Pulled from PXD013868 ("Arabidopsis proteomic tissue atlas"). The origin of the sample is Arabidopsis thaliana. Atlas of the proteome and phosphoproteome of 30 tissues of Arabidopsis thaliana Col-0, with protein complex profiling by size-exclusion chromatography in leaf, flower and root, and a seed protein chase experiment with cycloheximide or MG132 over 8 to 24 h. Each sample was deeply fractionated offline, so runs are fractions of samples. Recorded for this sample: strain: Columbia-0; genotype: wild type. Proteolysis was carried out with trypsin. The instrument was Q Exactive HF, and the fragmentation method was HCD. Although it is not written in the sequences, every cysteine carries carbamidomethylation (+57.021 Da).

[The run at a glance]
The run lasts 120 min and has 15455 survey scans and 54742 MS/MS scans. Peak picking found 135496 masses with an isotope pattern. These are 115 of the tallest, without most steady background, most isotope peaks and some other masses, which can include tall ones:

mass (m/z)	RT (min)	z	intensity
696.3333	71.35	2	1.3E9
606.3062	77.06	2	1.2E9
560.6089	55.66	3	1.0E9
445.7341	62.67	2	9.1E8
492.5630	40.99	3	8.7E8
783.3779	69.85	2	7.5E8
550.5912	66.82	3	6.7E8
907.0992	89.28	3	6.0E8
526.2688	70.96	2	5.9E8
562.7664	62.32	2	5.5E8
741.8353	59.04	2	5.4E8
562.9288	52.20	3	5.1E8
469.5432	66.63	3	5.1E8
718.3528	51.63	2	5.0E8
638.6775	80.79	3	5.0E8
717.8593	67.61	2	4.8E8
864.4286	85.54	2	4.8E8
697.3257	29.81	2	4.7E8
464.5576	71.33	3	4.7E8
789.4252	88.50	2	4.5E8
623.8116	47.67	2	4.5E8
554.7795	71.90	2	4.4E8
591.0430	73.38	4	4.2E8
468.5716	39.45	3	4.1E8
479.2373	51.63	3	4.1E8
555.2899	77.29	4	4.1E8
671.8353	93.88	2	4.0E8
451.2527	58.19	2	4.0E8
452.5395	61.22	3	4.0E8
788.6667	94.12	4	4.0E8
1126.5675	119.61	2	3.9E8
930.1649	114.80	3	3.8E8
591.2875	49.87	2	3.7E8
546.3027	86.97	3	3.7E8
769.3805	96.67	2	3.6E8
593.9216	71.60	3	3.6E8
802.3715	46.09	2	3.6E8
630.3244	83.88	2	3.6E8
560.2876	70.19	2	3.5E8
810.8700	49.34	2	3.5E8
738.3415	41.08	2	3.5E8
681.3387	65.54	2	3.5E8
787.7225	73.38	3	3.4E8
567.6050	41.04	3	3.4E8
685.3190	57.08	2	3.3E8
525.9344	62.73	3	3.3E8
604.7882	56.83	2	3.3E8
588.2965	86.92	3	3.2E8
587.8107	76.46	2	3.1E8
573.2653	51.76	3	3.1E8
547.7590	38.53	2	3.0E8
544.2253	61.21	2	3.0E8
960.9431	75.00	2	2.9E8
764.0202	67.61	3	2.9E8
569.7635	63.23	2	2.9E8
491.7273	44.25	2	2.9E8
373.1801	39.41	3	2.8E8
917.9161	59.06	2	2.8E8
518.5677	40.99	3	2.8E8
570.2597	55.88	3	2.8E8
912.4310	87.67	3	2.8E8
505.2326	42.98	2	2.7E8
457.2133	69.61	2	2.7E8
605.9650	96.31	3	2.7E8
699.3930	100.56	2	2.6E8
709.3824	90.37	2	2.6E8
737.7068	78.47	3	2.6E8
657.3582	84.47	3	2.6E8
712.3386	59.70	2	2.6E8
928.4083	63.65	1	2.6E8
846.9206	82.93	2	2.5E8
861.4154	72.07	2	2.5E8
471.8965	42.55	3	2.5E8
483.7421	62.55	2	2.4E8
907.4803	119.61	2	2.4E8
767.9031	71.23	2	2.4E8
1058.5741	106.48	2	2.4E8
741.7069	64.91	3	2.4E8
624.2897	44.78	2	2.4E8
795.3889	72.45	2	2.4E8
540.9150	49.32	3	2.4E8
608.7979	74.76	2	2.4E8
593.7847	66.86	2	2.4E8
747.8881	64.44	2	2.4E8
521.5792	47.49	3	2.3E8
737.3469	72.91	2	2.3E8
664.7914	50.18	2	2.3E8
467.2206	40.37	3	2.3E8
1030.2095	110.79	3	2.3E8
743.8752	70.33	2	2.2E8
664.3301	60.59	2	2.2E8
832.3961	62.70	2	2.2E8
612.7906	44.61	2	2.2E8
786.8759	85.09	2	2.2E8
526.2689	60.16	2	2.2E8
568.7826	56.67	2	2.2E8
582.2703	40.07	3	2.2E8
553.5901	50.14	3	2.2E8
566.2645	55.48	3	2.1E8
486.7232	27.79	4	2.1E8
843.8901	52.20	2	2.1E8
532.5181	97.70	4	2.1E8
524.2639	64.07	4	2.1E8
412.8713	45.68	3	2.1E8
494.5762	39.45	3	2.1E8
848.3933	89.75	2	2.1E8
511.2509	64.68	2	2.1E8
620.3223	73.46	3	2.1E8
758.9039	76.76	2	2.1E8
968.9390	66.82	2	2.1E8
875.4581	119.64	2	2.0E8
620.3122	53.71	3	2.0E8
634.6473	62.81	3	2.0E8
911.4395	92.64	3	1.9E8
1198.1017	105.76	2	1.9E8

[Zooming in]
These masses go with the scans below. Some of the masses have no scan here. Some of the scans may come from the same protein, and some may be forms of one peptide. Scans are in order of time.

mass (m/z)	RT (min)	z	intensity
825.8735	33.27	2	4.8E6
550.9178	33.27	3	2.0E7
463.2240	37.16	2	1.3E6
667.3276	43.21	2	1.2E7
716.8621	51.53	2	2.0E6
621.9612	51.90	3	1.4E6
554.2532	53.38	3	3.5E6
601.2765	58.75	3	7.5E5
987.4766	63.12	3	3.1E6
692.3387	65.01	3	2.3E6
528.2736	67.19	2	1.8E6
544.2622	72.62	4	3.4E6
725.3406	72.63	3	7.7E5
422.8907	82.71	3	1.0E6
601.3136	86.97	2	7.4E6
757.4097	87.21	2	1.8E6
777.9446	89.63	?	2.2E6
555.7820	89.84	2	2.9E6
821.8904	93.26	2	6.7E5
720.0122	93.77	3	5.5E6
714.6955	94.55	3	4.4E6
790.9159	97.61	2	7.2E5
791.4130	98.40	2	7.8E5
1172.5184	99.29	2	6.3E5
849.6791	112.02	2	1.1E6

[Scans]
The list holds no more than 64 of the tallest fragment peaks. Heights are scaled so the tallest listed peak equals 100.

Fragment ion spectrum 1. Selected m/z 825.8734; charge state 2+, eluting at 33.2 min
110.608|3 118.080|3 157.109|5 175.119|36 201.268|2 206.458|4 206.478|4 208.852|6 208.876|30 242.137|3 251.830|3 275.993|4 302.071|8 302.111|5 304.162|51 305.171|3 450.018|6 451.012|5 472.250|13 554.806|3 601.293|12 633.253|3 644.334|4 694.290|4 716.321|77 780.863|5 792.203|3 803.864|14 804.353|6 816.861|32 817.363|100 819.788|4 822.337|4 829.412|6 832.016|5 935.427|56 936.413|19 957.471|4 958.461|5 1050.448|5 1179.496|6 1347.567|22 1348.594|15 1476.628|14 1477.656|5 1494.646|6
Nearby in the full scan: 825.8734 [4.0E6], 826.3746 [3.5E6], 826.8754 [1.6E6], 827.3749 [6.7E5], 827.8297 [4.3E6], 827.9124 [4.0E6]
Possible identities:
* RVSEEDIQTCEER - secure, 99%
Fragment assignments:
p-NH3²⁺: 817.363
b6: 716.321
y7: 935.427
y2: 304.162
y1: 175.119
p-H2O²⁺: 816.861
b11: 1347.567
b12: 1476.628
b4: 472.250
b5: 601.293
y12: 1494.646
y9: 1179.496
b7: 829.412
y8: 1050.448
y1-H2O: 157.109
y6: 822.337
b8: 957.471
y5: 694.290

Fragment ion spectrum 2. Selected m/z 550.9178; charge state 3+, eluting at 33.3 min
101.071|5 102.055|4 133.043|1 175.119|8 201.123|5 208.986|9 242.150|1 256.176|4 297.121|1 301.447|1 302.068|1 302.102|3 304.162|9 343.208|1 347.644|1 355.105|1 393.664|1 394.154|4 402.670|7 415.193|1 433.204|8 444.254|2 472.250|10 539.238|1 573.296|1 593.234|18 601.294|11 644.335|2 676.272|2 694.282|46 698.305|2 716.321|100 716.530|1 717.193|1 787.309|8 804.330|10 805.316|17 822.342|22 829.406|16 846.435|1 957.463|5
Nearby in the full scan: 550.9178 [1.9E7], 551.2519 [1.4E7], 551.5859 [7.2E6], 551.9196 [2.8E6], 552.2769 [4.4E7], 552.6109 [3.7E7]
Same neutral mass as scan 1, at another charge and at about the same time. Recurring here: scan 1's b5, b6, b7, b8, y1, y2, y5 and y6.
Possible identities:
* RVSEEDIQTCEER - secure, 99%
Fragment assignments:
b6: 716.321
y5: 694.282
y6: 822.342
y4: 593.234
y6-NH3: 805.316
b7: 829.406
b5: 601.294
b4: 472.250
y6-H2O: 804.330
y2: 304.162
y1: 175.119
y3: 433.204
y6-H2O²⁺: 402.670
immonium Q: 101.071
b8: 957.463
b2: 256.176
immonium E: 102.055
b6-H2O: 698.305
y5-H2O: 676.272
a4: 444.254
y4²⁺: 297.121
y3-H2O: 415.193
immonium C(cam): 133.043
b3: 343.208
y5²⁺: 347.644
internal IQ: 242.150
a5: 573.296

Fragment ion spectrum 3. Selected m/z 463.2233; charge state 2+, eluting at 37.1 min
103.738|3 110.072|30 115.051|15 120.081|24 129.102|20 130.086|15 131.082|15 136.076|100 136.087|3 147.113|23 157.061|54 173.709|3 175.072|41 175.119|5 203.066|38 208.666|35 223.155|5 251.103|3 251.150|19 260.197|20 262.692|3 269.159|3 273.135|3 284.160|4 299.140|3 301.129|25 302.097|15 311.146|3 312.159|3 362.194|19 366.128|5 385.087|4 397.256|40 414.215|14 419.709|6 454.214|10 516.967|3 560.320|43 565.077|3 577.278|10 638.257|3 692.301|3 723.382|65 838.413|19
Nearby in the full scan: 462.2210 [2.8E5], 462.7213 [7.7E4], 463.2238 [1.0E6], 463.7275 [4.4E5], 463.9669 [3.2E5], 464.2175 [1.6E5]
Possible identities:
* SDYYHLK - secure, 99%
Fragment assignments:
immonium Y: 136.076
y5: 723.382
y4: 560.320
a2: 175.072
y3: 397.256
b2: 203.066
immonium H: 110.072
internal YH: 301.129
y1: 147.113
y2: 260.197
y1-H2O: 129.102
y5²⁺: 362.194
internal HL: 251.150
y6: 838.413
y1-NH3: 130.086
internal YHL: 414.215
internal YYHL: 577.278
y6²⁺: 419.709
internal HL-CO: 223.155
b3: 366.128
internal YH-CO: 273.135

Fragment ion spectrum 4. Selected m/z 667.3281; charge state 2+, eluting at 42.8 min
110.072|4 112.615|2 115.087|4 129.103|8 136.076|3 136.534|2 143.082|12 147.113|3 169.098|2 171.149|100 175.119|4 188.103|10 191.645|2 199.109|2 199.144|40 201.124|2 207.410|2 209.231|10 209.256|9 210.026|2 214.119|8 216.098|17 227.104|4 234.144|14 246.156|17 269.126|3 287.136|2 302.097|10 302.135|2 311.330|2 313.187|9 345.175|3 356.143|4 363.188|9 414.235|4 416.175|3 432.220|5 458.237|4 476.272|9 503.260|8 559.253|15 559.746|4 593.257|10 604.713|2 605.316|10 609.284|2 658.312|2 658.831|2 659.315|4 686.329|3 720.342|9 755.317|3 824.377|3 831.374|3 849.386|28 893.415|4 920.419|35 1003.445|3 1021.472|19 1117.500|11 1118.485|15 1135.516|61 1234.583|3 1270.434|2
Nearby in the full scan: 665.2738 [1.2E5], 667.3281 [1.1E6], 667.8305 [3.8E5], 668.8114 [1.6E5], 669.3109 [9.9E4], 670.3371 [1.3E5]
Possible identities:
* VVNTAEDELESK - secure, 99%
Fragment assignments:
a2: 171.149
y10: 1135.516
b2: 199.144
y8: 920.419
y7: 849.386
y9: 1021.472
internal NT: 216.098
y10-NH3: 1118.485
y10-H2O²⁺: 559.253
y2: 234.144
y10-H2O: 1117.500
y5: 605.316
internal NT-CO: 188.103
b3: 313.187
y3: 363.188
y4: 476.272
y6: 720.342
internal VN: 214.119
y1-H2O: 129.103
y10-NH3²⁺: 559.746
b4: 414.235
internal NTA-H2O: 269.126
internal NTAE: 416.175
y1: 147.113
y3-H2O: 345.175
y11: 1234.583
y7-H2O: 831.374
y11-NH3²⁺: 609.284
internal NTA: 287.136
internal TAE: 302.135

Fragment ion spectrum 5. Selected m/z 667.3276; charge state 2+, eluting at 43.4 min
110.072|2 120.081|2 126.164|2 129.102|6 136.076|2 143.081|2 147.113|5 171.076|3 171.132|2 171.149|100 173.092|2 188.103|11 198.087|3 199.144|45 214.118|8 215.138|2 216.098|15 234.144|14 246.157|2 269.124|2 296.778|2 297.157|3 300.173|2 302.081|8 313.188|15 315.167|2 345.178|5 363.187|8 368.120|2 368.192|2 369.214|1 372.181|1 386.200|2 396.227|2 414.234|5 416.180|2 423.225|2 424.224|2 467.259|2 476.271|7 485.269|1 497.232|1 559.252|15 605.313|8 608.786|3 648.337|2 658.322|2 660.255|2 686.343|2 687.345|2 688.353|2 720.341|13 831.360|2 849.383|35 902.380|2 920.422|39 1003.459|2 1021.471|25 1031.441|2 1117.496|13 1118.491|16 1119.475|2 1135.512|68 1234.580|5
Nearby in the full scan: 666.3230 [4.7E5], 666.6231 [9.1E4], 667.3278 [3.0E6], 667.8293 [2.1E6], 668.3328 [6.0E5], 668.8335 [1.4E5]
Same precursor as scan 4. The peaks in common include that scan's y4, y5, y6, y7, y8, y9, y10 and y11.
Possible identities:
* VVNTAEDELESK - secure, 99%
Fragment assignments:
a2: 171.149
y10: 1135.512
b2: 199.144
y8: 920.422
y7: 849.383
y9: 1021.471
y10-NH3: 1118.491
y10-H2O²⁺: 559.252
b3: 313.188
internal NT: 216.098
y2: 234.144
y6: 720.341
y10-H2O: 1117.496
internal NT-CO: 188.103
internal VN: 214.118
y3: 363.187
y5: 605.313
y4: 476.271
y1-H2O: 129.102
y1: 147.113
y11: 1234.580
b4: 414.234
y3-H2O: 345.178
internal NT-H2O: 198.087
internal VNT-H2O: 297.157
y11-H2O²⁺: 608.786
b5-H2O: 467.259
internal TA: 173.092
p-H2O²⁺: 658.322
b4-H2O: 396.227
internal VNT: 315.167
y9-H2O: 1003.459
internal VNTA: 386.200
internal NTAE: 416.180
b5: 485.269

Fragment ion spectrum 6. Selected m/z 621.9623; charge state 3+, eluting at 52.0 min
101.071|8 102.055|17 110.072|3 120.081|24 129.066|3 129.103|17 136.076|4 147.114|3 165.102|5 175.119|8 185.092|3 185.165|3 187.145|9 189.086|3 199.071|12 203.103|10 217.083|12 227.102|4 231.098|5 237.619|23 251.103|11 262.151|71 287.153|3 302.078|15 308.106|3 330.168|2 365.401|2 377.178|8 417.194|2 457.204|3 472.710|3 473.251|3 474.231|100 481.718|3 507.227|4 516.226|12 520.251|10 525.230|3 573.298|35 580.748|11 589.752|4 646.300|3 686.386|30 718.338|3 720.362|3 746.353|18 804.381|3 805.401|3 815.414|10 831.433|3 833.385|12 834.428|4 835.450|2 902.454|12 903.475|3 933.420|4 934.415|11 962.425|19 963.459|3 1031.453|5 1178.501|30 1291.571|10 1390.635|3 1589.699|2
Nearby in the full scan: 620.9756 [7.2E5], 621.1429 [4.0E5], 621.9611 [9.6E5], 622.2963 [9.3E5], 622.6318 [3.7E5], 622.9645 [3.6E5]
Possible identities:
* FRESPESESELVPDSR - secure, 99%
Fragment assignments:
y4: 474.231
y2: 262.151
y5: 573.298
b10: 1178.501
y6: 686.386
immonium F: 120.081
y4²⁺: 237.619
b8: 962.425
b6: 746.353
immonium E: 102.055
b7: 833.385
y8: 902.454
internal ES: 217.083
b9-H2O²⁺: 516.226
internal ES-H2O: 199.071
b10-H2O²⁺: 580.748
b11: 1291.571
b4: 520.251
y7: 815.414
y3: 377.178
y1: 175.119
b9-H2O: 1031.453
b10²⁺: 589.752
internal PE: 227.102
internal ES-CO: 189.086
y4-NH3: 457.204
b12: 1390.635
b8-H2O²⁺: 472.710
b9²⁺: 525.230
b8²⁺: 481.718
y5²⁺: 287.153
b11²⁺: 646.300
internal SP: 185.092
internal SEL: 330.168
b7²⁺: 417.194

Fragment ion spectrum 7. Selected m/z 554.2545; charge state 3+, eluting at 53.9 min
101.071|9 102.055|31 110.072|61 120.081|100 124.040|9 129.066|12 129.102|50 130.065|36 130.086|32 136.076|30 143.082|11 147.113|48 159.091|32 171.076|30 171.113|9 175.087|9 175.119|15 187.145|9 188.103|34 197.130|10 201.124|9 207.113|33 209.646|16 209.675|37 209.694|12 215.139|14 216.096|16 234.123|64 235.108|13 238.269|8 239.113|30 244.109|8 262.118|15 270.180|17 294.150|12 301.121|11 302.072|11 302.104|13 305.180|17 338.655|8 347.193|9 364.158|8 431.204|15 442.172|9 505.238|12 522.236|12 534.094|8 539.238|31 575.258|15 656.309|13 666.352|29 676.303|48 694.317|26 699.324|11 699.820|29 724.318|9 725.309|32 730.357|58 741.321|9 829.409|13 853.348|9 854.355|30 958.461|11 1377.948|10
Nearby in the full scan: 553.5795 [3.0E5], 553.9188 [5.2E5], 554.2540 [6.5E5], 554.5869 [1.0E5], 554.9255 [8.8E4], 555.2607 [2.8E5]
Possible identities:
* NTQDGWEVGELHM[+15.9949]K selected as M+1 - secure, 99%
Fragment assignments:
immonium H: 110.072
y6: 730.357
y1-H2O: 129.102
y1: 147.113
a2: 188.103
immonium W: 159.091
y1-NH3: 130.086
immonium E: 102.055
y6-CH4SO: 666.352
b2: 216.096
y3: 431.204
y7: 829.409
y5-NH3: 656.309
y2: 294.150
y8: 958.461
immonium Q: 101.071

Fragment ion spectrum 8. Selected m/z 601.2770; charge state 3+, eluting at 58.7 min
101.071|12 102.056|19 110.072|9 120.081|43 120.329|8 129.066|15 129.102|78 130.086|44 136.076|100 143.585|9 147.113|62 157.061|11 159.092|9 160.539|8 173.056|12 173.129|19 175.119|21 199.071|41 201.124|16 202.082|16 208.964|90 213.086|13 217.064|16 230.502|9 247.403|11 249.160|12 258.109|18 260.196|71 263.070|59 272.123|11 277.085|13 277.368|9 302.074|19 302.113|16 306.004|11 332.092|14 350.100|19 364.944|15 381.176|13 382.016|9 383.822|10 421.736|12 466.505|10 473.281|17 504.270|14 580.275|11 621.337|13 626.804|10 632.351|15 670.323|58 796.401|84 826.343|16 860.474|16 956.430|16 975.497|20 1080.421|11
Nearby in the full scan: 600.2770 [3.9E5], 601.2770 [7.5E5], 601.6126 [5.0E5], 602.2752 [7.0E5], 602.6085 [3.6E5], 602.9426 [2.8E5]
Possible identities:
* M[+15.9949]DSISNYDEVKDEIK - secure, 99%
Fragment assignments:
immonium Y: 136.076
y1-H2O: 129.102
y2: 260.196
y1: 147.113
b2: 263.070
y11²⁺: 670.323
y1-NH3: 130.086
b2-CH4SO: 199.071
y8: 975.497
b3: 350.100
immonium E: 102.056
y7: 860.474
y5: 632.351
b3-H2O: 332.092
y4: 504.270
y7-H2O²⁺: 421.736
y10²⁺: 626.804

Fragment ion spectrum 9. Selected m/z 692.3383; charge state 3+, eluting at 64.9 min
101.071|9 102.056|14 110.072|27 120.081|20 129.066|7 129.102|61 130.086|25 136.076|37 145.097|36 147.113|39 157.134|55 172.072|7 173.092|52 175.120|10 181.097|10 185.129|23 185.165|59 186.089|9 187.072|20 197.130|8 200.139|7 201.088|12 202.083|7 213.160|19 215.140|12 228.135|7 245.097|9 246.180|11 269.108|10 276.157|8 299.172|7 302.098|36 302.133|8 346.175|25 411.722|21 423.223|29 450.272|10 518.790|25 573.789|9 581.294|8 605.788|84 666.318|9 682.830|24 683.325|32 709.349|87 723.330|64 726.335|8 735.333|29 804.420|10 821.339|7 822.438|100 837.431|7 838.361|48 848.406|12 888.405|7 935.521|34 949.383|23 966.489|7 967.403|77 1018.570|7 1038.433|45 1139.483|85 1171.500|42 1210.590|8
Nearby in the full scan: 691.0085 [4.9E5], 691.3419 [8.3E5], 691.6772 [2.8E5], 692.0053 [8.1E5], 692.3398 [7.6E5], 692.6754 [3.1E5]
Possible identities:
* KSYTTQLITAEDGNEFEK selected as M+1 - secure, 99%
Fragment assignments:
b7: 822.438
b6: 709.349
y10: 1139.483
y8: 967.403
y6: 723.330
y1-H2O: 129.102
internal TA: 173.092
y7: 838.361
y9: 1038.433
y1: 147.113
immonium Y: 136.076
internal EDG: 302.098
internal TA-CO: 145.097
b8: 935.521
y12²⁺: 683.325
y3: 423.223
b6-H2O²⁺: 346.175
b9²⁺: 518.790
y1-NH3: 130.086
y8-H2O: 949.383
b7²⁺: 411.722
immonium F: 120.081
immonium E: 102.056
internal IT: 215.140
y15²⁺: 848.406
internal AE: 201.088
b3-H2O²⁺: 181.097
b7-H2O: 804.420
immonium Q: 101.071
y5: 666.318
internal IT-H2O: 197.130
y2: 276.157
b5: 581.294
internal TAE: 302.133
internal GN: 172.072
b9-H2O: 1018.570
y7-NH3: 821.339

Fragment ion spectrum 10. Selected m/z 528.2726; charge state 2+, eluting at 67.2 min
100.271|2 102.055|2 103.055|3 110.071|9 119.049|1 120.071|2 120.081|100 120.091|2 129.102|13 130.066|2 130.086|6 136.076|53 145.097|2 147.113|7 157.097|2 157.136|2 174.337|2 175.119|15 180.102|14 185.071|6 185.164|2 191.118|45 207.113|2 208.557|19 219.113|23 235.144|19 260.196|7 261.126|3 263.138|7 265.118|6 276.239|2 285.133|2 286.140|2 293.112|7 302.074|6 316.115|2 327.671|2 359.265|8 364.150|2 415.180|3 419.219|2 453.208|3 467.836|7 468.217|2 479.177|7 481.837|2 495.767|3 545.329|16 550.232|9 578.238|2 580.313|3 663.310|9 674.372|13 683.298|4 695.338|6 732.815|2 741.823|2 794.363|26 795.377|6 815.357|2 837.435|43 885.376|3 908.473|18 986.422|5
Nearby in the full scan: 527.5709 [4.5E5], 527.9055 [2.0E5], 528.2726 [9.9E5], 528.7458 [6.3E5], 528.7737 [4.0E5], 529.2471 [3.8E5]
Possible identities:
* FAYEADVLK - secure, 99%
Fragment assignments:
immonium F: 120.081
immonium Y: 136.076
a2: 191.118
y7: 837.435
b2: 219.113
y8: 908.473
y5: 545.329
y1-H2O: 129.102
y6: 674.372
y3: 359.265
internal YE: 293.112
y1: 147.113
internal YEAD: 479.177
y2: 260.196
internal YE-CO: 265.118
y1-NH3: 130.086
internal EADV: 415.180
y7²⁺: 419.219
internal ADV: 286.140
internal AYE: 364.150
immonium E: 102.055
internal EAD: 316.115

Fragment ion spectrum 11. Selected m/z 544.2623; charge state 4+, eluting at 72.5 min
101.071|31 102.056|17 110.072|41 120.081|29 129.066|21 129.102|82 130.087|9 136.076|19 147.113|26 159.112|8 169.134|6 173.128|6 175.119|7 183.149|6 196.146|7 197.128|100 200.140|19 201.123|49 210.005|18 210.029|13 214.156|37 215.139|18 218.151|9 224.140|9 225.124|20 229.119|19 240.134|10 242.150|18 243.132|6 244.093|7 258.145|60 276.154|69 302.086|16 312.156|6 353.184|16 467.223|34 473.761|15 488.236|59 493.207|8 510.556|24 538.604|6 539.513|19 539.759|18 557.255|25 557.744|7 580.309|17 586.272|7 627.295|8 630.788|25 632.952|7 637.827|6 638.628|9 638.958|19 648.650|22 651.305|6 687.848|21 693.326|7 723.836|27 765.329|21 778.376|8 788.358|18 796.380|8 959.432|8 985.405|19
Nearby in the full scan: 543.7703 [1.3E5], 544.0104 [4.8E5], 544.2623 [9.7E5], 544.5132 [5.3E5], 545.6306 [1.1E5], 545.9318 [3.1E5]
Possible identities:
* QIQDLESVFKECAHPDEK selected as M+1 - secure, 99%
Fragment assignments:
y1-H2O: 129.102
y2: 276.154
y2-H2O: 258.145
y4: 488.236
internal DL-CO: 201.123
immonium H: 110.072
a2: 214.156
b4-H2O: 467.223
a1: 101.071
immonium F: 120.081
y12²⁺: 723.836
y1: 147.113
y10²⁺: 630.788
y9²⁺: 557.255
b2-NH3: 225.124
internal DL: 229.119
p-H2O⁴⁺: 539.513
y8: 985.405
p-NH3⁴⁺: 539.759
y13²⁺: 788.358
internal LE-CO: 215.139
b2: 242.150
immonium E: 102.056
b5-H2O: 580.309
b3-NH3: 353.184
b2-H2O: 224.140
y1-NH3: 130.087
y8²⁺: 493.207
b7-H2O: 796.380
internal QD: 244.093
internal LE: 243.132

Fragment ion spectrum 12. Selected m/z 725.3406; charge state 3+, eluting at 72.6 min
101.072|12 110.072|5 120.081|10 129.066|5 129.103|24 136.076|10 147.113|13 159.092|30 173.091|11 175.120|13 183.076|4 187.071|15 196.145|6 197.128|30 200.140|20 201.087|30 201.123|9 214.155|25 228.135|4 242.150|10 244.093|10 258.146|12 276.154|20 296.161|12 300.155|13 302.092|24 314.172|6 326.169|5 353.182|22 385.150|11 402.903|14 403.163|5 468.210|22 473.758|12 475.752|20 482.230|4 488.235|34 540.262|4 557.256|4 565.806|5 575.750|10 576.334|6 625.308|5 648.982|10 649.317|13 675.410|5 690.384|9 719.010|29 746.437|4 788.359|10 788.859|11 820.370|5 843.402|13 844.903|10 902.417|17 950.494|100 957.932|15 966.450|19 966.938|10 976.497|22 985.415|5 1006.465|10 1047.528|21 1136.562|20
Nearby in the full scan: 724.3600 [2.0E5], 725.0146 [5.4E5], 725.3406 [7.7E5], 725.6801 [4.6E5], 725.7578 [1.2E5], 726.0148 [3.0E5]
Possible identities:
* QIQDLESVFKECAHPDEK selected as M+1 - uncertain, 50%
* QIQ[+0.9840]DLESVFKECAHPDEK - outside chance, 25%
* Q[+0.9840]IQDLESVFKECAHPDEK - outside chance, 15%
The 1 Da shift has two readings: isotope or deamidation.
Fragment assignments under the best match:
y4: 488.235
p-H2O³⁺: 719.010
a2: 214.155
y1-H2O: 129.103
b3-NH3: 353.182
b4-NH3: 468.210
y2: 276.154
y16²⁺: 966.450
y15²⁺: 902.417
y16-NH3²⁺: 957.932
y1: 147.113
b14²⁺: 843.402
y2-H2O: 258.146
a1: 101.072
y13²⁺ iso1: 788.859
y14²⁺: 844.903
immonium F: 120.081
b2: 242.150
y13²⁺: 788.359
immonium H: 110.072
y8: 985.415
y9²⁺: 557.256

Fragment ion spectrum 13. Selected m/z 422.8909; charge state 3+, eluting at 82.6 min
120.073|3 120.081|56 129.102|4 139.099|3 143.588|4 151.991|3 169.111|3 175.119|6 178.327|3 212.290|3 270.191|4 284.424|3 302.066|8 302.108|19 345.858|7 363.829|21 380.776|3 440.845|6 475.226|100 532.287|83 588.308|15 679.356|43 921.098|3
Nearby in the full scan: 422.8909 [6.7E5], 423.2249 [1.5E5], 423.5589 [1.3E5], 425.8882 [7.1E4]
Possible identities:
* RLFDFLGNER - secure, 99%
Fragment assignments:
y4: 475.226
b4: 532.287
immonium F: 120.081
b5: 679.356
y5: 588.308
y1: 175.119
b2: 270.191

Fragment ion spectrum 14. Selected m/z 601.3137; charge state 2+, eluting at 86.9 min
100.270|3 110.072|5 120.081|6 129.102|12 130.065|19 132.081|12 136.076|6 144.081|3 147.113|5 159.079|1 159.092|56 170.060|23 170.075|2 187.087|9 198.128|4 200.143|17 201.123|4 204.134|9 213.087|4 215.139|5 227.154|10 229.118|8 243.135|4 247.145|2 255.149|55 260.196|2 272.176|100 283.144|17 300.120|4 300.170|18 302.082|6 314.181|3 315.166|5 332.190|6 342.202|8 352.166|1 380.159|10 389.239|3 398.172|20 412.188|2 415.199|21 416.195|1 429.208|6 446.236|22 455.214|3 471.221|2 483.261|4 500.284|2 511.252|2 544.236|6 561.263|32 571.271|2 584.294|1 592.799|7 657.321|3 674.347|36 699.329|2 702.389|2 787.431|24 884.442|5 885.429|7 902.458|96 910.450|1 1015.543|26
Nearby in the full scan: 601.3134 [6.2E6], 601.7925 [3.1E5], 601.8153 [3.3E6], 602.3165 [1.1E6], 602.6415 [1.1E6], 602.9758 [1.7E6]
Possible identities:
* WLDLLDNQGK - secure, 99%
Fragment assignments:
a2: 272.176
y8: 902.458
immonium W: 159.092
y6: 674.347
y5: 561.263
y9: 1015.543
y7: 787.431
y4: 446.236
b3: 415.199
b2: 300.170
y1-H2O: 129.102
y2: 204.134
internal LD: 229.118
internal LDL: 342.202
y8-NH3: 885.429
p-NH3²⁺: 592.799
y3: 332.190
y4-NH3: 429.208
y5-NH3: 544.236
y3-NH3: 315.166
y8-H2O: 884.442
y1: 147.113
internal LD-CO: 201.123
y3-H2O: 314.181
y6-NH3: 657.321
internal LDNQ: 471.221

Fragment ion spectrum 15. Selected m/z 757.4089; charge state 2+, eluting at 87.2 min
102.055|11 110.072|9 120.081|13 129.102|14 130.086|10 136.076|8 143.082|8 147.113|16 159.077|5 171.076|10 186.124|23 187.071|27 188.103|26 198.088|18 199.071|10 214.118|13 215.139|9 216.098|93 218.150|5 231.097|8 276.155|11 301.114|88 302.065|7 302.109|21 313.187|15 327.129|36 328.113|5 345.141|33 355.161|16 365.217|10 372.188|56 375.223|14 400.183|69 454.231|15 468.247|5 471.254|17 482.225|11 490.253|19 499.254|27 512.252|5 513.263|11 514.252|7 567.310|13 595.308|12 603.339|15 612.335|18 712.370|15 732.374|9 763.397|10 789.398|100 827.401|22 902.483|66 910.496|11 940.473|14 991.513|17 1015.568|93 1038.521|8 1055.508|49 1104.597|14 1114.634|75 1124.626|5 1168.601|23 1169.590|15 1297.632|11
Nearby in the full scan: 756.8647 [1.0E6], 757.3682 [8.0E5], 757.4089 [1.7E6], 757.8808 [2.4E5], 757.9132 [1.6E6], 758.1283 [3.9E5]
Possible identities:
* GENVVLIGELDVEK - secure, 99%
Fragment assignments:
y7: 789.398
y9: 1015.568
b3: 301.114
y10: 1114.634
b4: 400.183
y8: 902.483
a4: 372.188
b5: 499.254
b2: 187.071
internal NV-CO: 186.124
y4: 490.253
b6: 612.335
a5: 471.254
y1: 147.113
internal NVV: 313.187
y5: 603.339
y3: 375.223
y1-H2O: 129.102
internal NV: 214.118
b6-NH3: 595.308
b5-NH3: 482.225
immonium E: 102.055
y2: 276.155
y1-NH3: 130.086
y6: 732.374
a2: 159.077
Likely also present: NTEIDLDSLM[+15.9949]FAK, 2+, precursor 756.86. Ions: b2 216.098, y2 218.150, b3 345.141, y3 365.217, y4 512.252, y6 712.370, y7 827.401, y9 1055.508, y11 1297.632

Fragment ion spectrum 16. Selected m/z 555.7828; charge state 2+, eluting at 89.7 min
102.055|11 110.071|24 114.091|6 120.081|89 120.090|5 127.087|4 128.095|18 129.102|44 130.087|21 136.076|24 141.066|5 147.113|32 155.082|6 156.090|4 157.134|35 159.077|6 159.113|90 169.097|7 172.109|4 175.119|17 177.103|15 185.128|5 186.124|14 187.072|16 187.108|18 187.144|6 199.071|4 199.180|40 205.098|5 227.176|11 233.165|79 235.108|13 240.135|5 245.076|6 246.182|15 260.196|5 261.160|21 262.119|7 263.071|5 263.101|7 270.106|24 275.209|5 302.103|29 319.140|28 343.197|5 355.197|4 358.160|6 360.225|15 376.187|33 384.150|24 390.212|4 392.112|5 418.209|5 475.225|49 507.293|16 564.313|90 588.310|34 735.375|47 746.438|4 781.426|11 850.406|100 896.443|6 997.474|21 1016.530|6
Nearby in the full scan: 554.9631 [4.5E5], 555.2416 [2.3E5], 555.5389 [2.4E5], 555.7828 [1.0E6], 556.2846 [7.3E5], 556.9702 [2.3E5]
Compared with scan 13, the neutral mass is about 156.10 Da lighter. Recurring here: scan 13's y1, y4 and y5. Shifted by that mass: that scan's b4 to 376.187 (b3 here).
Possible identities:
* LFDFLGNER - secure, 99%
Fragment assignments:
y7: 850.406
immonium F: 120.081
a2: 233.165
y4: 475.225
y6: 735.375
y5: 588.310
b3: 376.187
y8: 997.474
b2: 261.160
y1: 175.119
immonium E: 102.055
y3: 418.209

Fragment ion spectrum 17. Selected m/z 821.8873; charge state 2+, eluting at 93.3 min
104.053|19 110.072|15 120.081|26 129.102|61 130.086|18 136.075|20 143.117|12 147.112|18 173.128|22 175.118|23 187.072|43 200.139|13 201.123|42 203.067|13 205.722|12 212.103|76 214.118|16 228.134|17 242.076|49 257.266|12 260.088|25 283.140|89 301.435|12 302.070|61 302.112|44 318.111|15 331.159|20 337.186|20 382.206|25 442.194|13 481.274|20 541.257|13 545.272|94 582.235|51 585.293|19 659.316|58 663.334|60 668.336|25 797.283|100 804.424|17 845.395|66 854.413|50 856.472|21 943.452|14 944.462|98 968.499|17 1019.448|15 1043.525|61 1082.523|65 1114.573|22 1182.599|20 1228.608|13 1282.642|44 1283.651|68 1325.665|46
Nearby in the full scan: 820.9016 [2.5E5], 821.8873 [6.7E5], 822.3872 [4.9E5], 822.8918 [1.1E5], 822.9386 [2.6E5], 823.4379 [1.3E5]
Possible identities:
* EGMPNAVVWNPWDK - secure, 99%
Fragment assignments:
y7: 944.462
y4: 545.272
internal PNA: 283.140
y6: 845.395
y1-H2O: 129.102
y8: 1043.525
y11²⁺: 663.334
y5: 659.316
b6-H2O: 582.235
y11: 1325.665
b2: 187.072
internal PNAV: 382.206
y9: 1114.573
internal PNAVV: 481.274
immonium M: 104.053
y1: 147.112
y1-NH3: 130.086
b3: 318.111
y10: 1228.608

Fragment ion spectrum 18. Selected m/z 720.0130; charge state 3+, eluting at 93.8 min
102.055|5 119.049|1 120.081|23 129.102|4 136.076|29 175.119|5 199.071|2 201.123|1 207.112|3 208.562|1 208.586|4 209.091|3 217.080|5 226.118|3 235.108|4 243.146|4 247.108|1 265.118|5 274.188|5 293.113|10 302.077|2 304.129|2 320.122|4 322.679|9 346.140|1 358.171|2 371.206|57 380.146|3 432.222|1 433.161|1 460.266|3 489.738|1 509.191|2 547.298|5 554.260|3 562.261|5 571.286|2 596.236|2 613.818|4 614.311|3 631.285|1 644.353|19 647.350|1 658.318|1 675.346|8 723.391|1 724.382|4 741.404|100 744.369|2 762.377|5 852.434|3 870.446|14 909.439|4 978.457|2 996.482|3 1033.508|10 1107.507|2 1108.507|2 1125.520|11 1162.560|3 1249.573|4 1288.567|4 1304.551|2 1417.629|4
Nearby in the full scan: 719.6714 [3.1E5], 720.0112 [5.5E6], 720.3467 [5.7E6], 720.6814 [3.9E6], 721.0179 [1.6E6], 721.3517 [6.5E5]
Possible identities:
* NKDGFISFSEYEPPSWVR - secure, 98%
Fragment assignments:
y6: 741.404
y6²⁺: 371.206
immonium Y: 136.076
immonium F: 120.081
y5: 644.353
y7: 870.446
b10: 1125.520
y8: 1033.508
internal EY: 293.113
y5²⁺: 322.679
b6: 675.346
y1: 175.119
immonium E: 102.055
y4: 547.298
b7: 762.377
internal EY-CO: 265.118
y2: 274.188
b5: 562.261
internal SE: 217.080
b12: 1417.629
internal SF: 235.108
b8: 909.439
b2: 243.146
y10: 1249.573
internal DGF: 320.122
y6-NH3: 724.382
internal SF-CO: 207.112
b2-NH3: 226.118
b9: 996.482
internal SEY: 380.146
y9: 1162.560
y3: 460.266
y7-H2O: 852.434
b10-H2O²⁺: 554.260
internal SE-H2O: 199.071
b7-H2O: 744.369
b10-H2O iso1: 1108.507
internal SEYE: 509.191
b10-H2O: 1107.507
b3: 358.171
b6-NH3: 658.318
a6: 647.350
y6-H2O: 723.391
internal IS: 201.123
b9-H2O²⁺: 489.738

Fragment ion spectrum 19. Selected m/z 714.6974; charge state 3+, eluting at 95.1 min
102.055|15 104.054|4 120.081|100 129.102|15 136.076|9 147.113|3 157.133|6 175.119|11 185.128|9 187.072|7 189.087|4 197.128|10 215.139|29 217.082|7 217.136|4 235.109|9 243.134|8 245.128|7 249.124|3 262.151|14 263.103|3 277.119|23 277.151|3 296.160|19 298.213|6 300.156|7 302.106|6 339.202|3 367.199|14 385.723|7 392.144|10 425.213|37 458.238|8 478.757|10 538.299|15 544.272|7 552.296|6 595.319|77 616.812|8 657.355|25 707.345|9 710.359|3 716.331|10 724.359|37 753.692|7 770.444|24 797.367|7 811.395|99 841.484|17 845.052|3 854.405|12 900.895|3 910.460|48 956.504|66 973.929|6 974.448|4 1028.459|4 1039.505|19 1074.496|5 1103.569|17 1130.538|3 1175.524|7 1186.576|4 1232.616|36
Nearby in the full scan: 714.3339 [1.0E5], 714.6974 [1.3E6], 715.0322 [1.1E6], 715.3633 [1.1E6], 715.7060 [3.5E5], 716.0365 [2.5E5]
Possible identities:
* KGTGEALLADFEVSEGIYSR - secure, 99%
Fragment assignments:
immonium F: 120.081
y7: 811.395
y5: 595.319
b10: 956.504
y8: 910.460
y6: 724.359
y3: 425.213
b12: 1232.616
b7: 657.355
b8: 770.444
internal FE: 277.119
y9: 1039.505
b11: 1103.569
b9: 841.484
y4: 538.299
immonium E: 102.055
y2: 262.151
y1: 175.119
internal DFE: 392.144
b10²⁺: 478.757
internal DF-CO: 235.109
y6-NH3: 707.345
internal AL: 185.128
immonium Y: 136.076
b12²⁺: 616.812
b8²⁺: 385.723
b6: 544.272
internal SE: 217.082
y2-NH3: 245.128
internal LAD: 300.156
internal GE: 187.072
internal AL-CO: 157.133
internal ALL: 298.213
b11²⁺: 552.296
internal SE-CO: 189.087
y10: 1186.576
internal FE-CO: 249.124
internal DF: 263.103

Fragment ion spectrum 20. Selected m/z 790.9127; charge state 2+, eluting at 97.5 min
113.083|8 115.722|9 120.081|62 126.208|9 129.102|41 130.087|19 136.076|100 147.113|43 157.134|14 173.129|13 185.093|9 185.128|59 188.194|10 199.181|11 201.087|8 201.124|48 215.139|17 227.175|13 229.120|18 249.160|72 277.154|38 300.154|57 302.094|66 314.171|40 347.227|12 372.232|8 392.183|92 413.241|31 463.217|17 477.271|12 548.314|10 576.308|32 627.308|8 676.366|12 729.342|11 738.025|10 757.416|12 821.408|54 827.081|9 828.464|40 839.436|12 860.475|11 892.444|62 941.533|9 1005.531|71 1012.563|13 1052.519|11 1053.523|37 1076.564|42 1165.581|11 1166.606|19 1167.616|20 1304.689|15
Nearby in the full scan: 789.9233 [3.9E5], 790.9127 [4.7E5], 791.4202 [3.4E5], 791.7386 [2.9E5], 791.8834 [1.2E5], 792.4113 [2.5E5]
Possible identities:
* YLDLALAAM[+15.9949]DELVK - secure, 99%
Fragment assignments:
immonium Y: 136.076
b3: 392.183
a2: 249.160
y9: 1005.531
y8: 892.444
internal LA: 185.128
internal DLA: 300.154
y7: 821.408
internal LD-CO: 201.124
y1: 147.113
y10: 1076.564
y1-H2O: 129.102
b2: 277.154
b5: 576.308
internal LDLA: 413.241
y1-NH3: 130.087
internal LD: 229.120
y12: 1304.689
internal LA-CO: 157.134
y10-CH4SO: 1012.563
y9-CH4SO: 941.533

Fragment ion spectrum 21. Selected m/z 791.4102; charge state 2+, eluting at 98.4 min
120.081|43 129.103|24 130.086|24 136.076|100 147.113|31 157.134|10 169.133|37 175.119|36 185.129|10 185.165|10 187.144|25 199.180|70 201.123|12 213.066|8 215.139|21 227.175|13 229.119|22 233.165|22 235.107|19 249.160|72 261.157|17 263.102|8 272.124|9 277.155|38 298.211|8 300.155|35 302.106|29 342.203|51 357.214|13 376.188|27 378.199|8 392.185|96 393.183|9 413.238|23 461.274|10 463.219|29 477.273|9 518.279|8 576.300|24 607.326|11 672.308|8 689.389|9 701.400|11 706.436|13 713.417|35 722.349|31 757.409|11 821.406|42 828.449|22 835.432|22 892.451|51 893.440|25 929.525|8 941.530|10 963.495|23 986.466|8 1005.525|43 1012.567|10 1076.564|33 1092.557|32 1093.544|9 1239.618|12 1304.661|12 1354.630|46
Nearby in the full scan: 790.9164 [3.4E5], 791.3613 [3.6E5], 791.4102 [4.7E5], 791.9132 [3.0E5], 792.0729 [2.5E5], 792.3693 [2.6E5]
Possible identities:
* YLDLALAAM[+15.9949]DELVK selected as M+1 - probable, 90%
Fragment assignments:
immonium Y: 136.076
b3: 392.185
a2: 249.160
y8: 892.451
internal LDL: 342.203
y9: 1005.525
y7: 821.406
b2: 277.155
internal DLA: 300.155
y10: 1076.564
y1: 147.113
y1-NH3: 130.086
y1-H2O: 129.103
b5: 576.300
internal LDLA: 413.238
y8-CH4SO: 828.449
y12: 1304.661
y7-CH4SO: 757.409
y9-CH4SO: 941.530
y10-CH4SO: 1012.567
b6: 689.389
b10: 1093.544
internal LAL: 298.211

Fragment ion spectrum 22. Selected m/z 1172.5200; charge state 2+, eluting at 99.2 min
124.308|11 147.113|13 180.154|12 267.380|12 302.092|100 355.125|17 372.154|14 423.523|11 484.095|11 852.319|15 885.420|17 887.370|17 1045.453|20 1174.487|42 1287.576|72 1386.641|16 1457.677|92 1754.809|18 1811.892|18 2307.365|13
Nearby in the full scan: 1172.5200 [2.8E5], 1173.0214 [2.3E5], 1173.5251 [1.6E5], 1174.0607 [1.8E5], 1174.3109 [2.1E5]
Possible identities:
* EENCGPTVAVIECPDFTFMK - probable, 90%
Fragment assignments:
y12: 1457.677
y10: 1287.576
y9: 1174.487
y8: 1045.453
y16: 1811.892
b3-H2O: 355.125
b8: 887.370
y7: 885.420
y11: 1386.641
y1: 147.113

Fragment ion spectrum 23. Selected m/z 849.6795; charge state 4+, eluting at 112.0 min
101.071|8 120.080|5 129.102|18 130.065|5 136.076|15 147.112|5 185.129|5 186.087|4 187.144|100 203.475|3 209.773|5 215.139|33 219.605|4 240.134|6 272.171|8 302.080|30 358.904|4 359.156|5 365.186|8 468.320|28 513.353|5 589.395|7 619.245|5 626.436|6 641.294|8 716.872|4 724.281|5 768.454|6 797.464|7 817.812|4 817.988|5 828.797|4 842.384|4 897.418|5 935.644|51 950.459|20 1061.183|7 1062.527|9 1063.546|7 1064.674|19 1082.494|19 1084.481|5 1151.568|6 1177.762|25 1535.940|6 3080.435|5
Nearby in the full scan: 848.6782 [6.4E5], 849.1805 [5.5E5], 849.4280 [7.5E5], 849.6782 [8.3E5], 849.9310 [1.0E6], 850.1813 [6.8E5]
Possible identities:
* TIADMGDEDYKTM[+15.9949]LCVDSGVIEPLVLLKPR selected as M+1 - uncertain, 45%
* TIADM[+15.9949]GDEDYKTMLCVDSGVIEPLVLLKPR selected as M+1 - uncertain, 40%
The peaks do not settle the modification site.
Fragment assignments under the best match:
a2: 187.144
y8: 935.644
b2: 215.139
y8²⁺: 468.320
y10: 1177.762
y9: 1064.674
immonium Y: 136.076
y2: 272.171
y10²⁺: 589.395
y14²⁺: 768.454
y5: 626.436
y14: 1535.940
internal VDSG: 359.156
y15²⁺: 817.988
y4: 513.353
internal IA: 185.129

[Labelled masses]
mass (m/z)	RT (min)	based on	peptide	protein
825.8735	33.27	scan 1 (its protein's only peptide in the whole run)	RVSEEDIQTCEER	At2g40290 (rests on one peptide)
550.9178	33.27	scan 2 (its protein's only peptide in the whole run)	RVSEEDIQTCEER	At2g40290 (rests on one peptide)
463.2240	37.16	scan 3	SDYYHLK	POL2A
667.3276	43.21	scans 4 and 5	VVNTAEDELESK	POL2A
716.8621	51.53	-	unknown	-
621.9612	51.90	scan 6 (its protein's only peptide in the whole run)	FRESPESESELVPDSR	Uncharacterized protein (A0A178VZ10) (rests on one peptide)
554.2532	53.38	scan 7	NTQDGWEVGELHM[+15.9949]K selected as M+1	POL2A
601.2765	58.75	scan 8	M[+15.9949]DSISNYDEVKDEIK	POL2A
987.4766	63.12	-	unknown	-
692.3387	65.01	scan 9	KSYTTQLITAEDGNEFEK selected as M+1	hypothetical protein (A0A7G2DWH1)
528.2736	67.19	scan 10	FAYEADVLK	hypothetical protein (A0A7G2DWH1)
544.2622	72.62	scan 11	QIQDLESVFKECAHPDEK selected as M+1	HDG1
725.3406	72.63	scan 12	QIQDLESVFKECAHPDEK selected as M+1 (uncertain)	HDG1
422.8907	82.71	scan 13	RLFDFLGNER	HDG1
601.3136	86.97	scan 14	WLDLLDNQGK	POL2A
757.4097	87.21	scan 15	GENVVLIGELDVEK	hypothetical protein (A0A7G2DWH1)
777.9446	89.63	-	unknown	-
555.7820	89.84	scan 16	LFDFLGNER	HDG1
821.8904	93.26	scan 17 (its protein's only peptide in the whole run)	EGMPNAVVWNPWDK	glucose-6-phosphate 1-epimerase (Q9SS96) (rests on one peptide)
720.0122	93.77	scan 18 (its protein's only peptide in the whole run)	NKDGFISFSEYEPPSWVR	MAH20.14 (rests on one peptide)
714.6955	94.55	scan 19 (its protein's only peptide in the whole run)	KGTGEALLADFEVSEGIYSR	PFD3 (rests on one peptide)
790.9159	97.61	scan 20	YLDLALAAM[+15.9949]DELVK	HDG1
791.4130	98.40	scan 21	YLDLALAAM[+15.9949]DELVK selected as M+1	HDG1
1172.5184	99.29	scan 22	EENCGPTVAVIECPDFTFMK	POL2A
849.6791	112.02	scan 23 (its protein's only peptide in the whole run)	TIADMGDEDYKTM[+15.9949]LCVDSGVIEPLVLLKPR selected as M+1 (site uncertain)	glucose-6-phosphate 1-epimerase (Q9SS96) (rests on one peptide)

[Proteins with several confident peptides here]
- Scans 3, 4, 5, 7, 8, 14 and 22: 6 peptides of DNA polymerase epsilon catalytic subunit A (POL2A, F4HW04). These scans cover residues 21-32, 562-576, 653-659, 984-993, 1420-1433 and 1536-1555 of its 2161 residues.
- Scans 9, 10 and 15: 3 peptides of hypothetical protein (AT9943_LOCUS1658, A0A7G2DWH1). These scans cover residues 145-162, 265-273 and 1032-1045 of its 1087 residues.
- Scans 11, 12, 13, 16, 20 and 21: 4 peptides of Homeobox-leucine zipper protein HDG1 (HDG1, Q9M2E8). These scans cover residues 121-138, 317-330 and 632-641 of its 808 residues.
- Scans 17 and 23: 2 peptides of glucose-6-phosphate 1-epimerase (At3g01590, Q9SS96). These scans cover residues 229-242 and 246-275 of its 306 residues.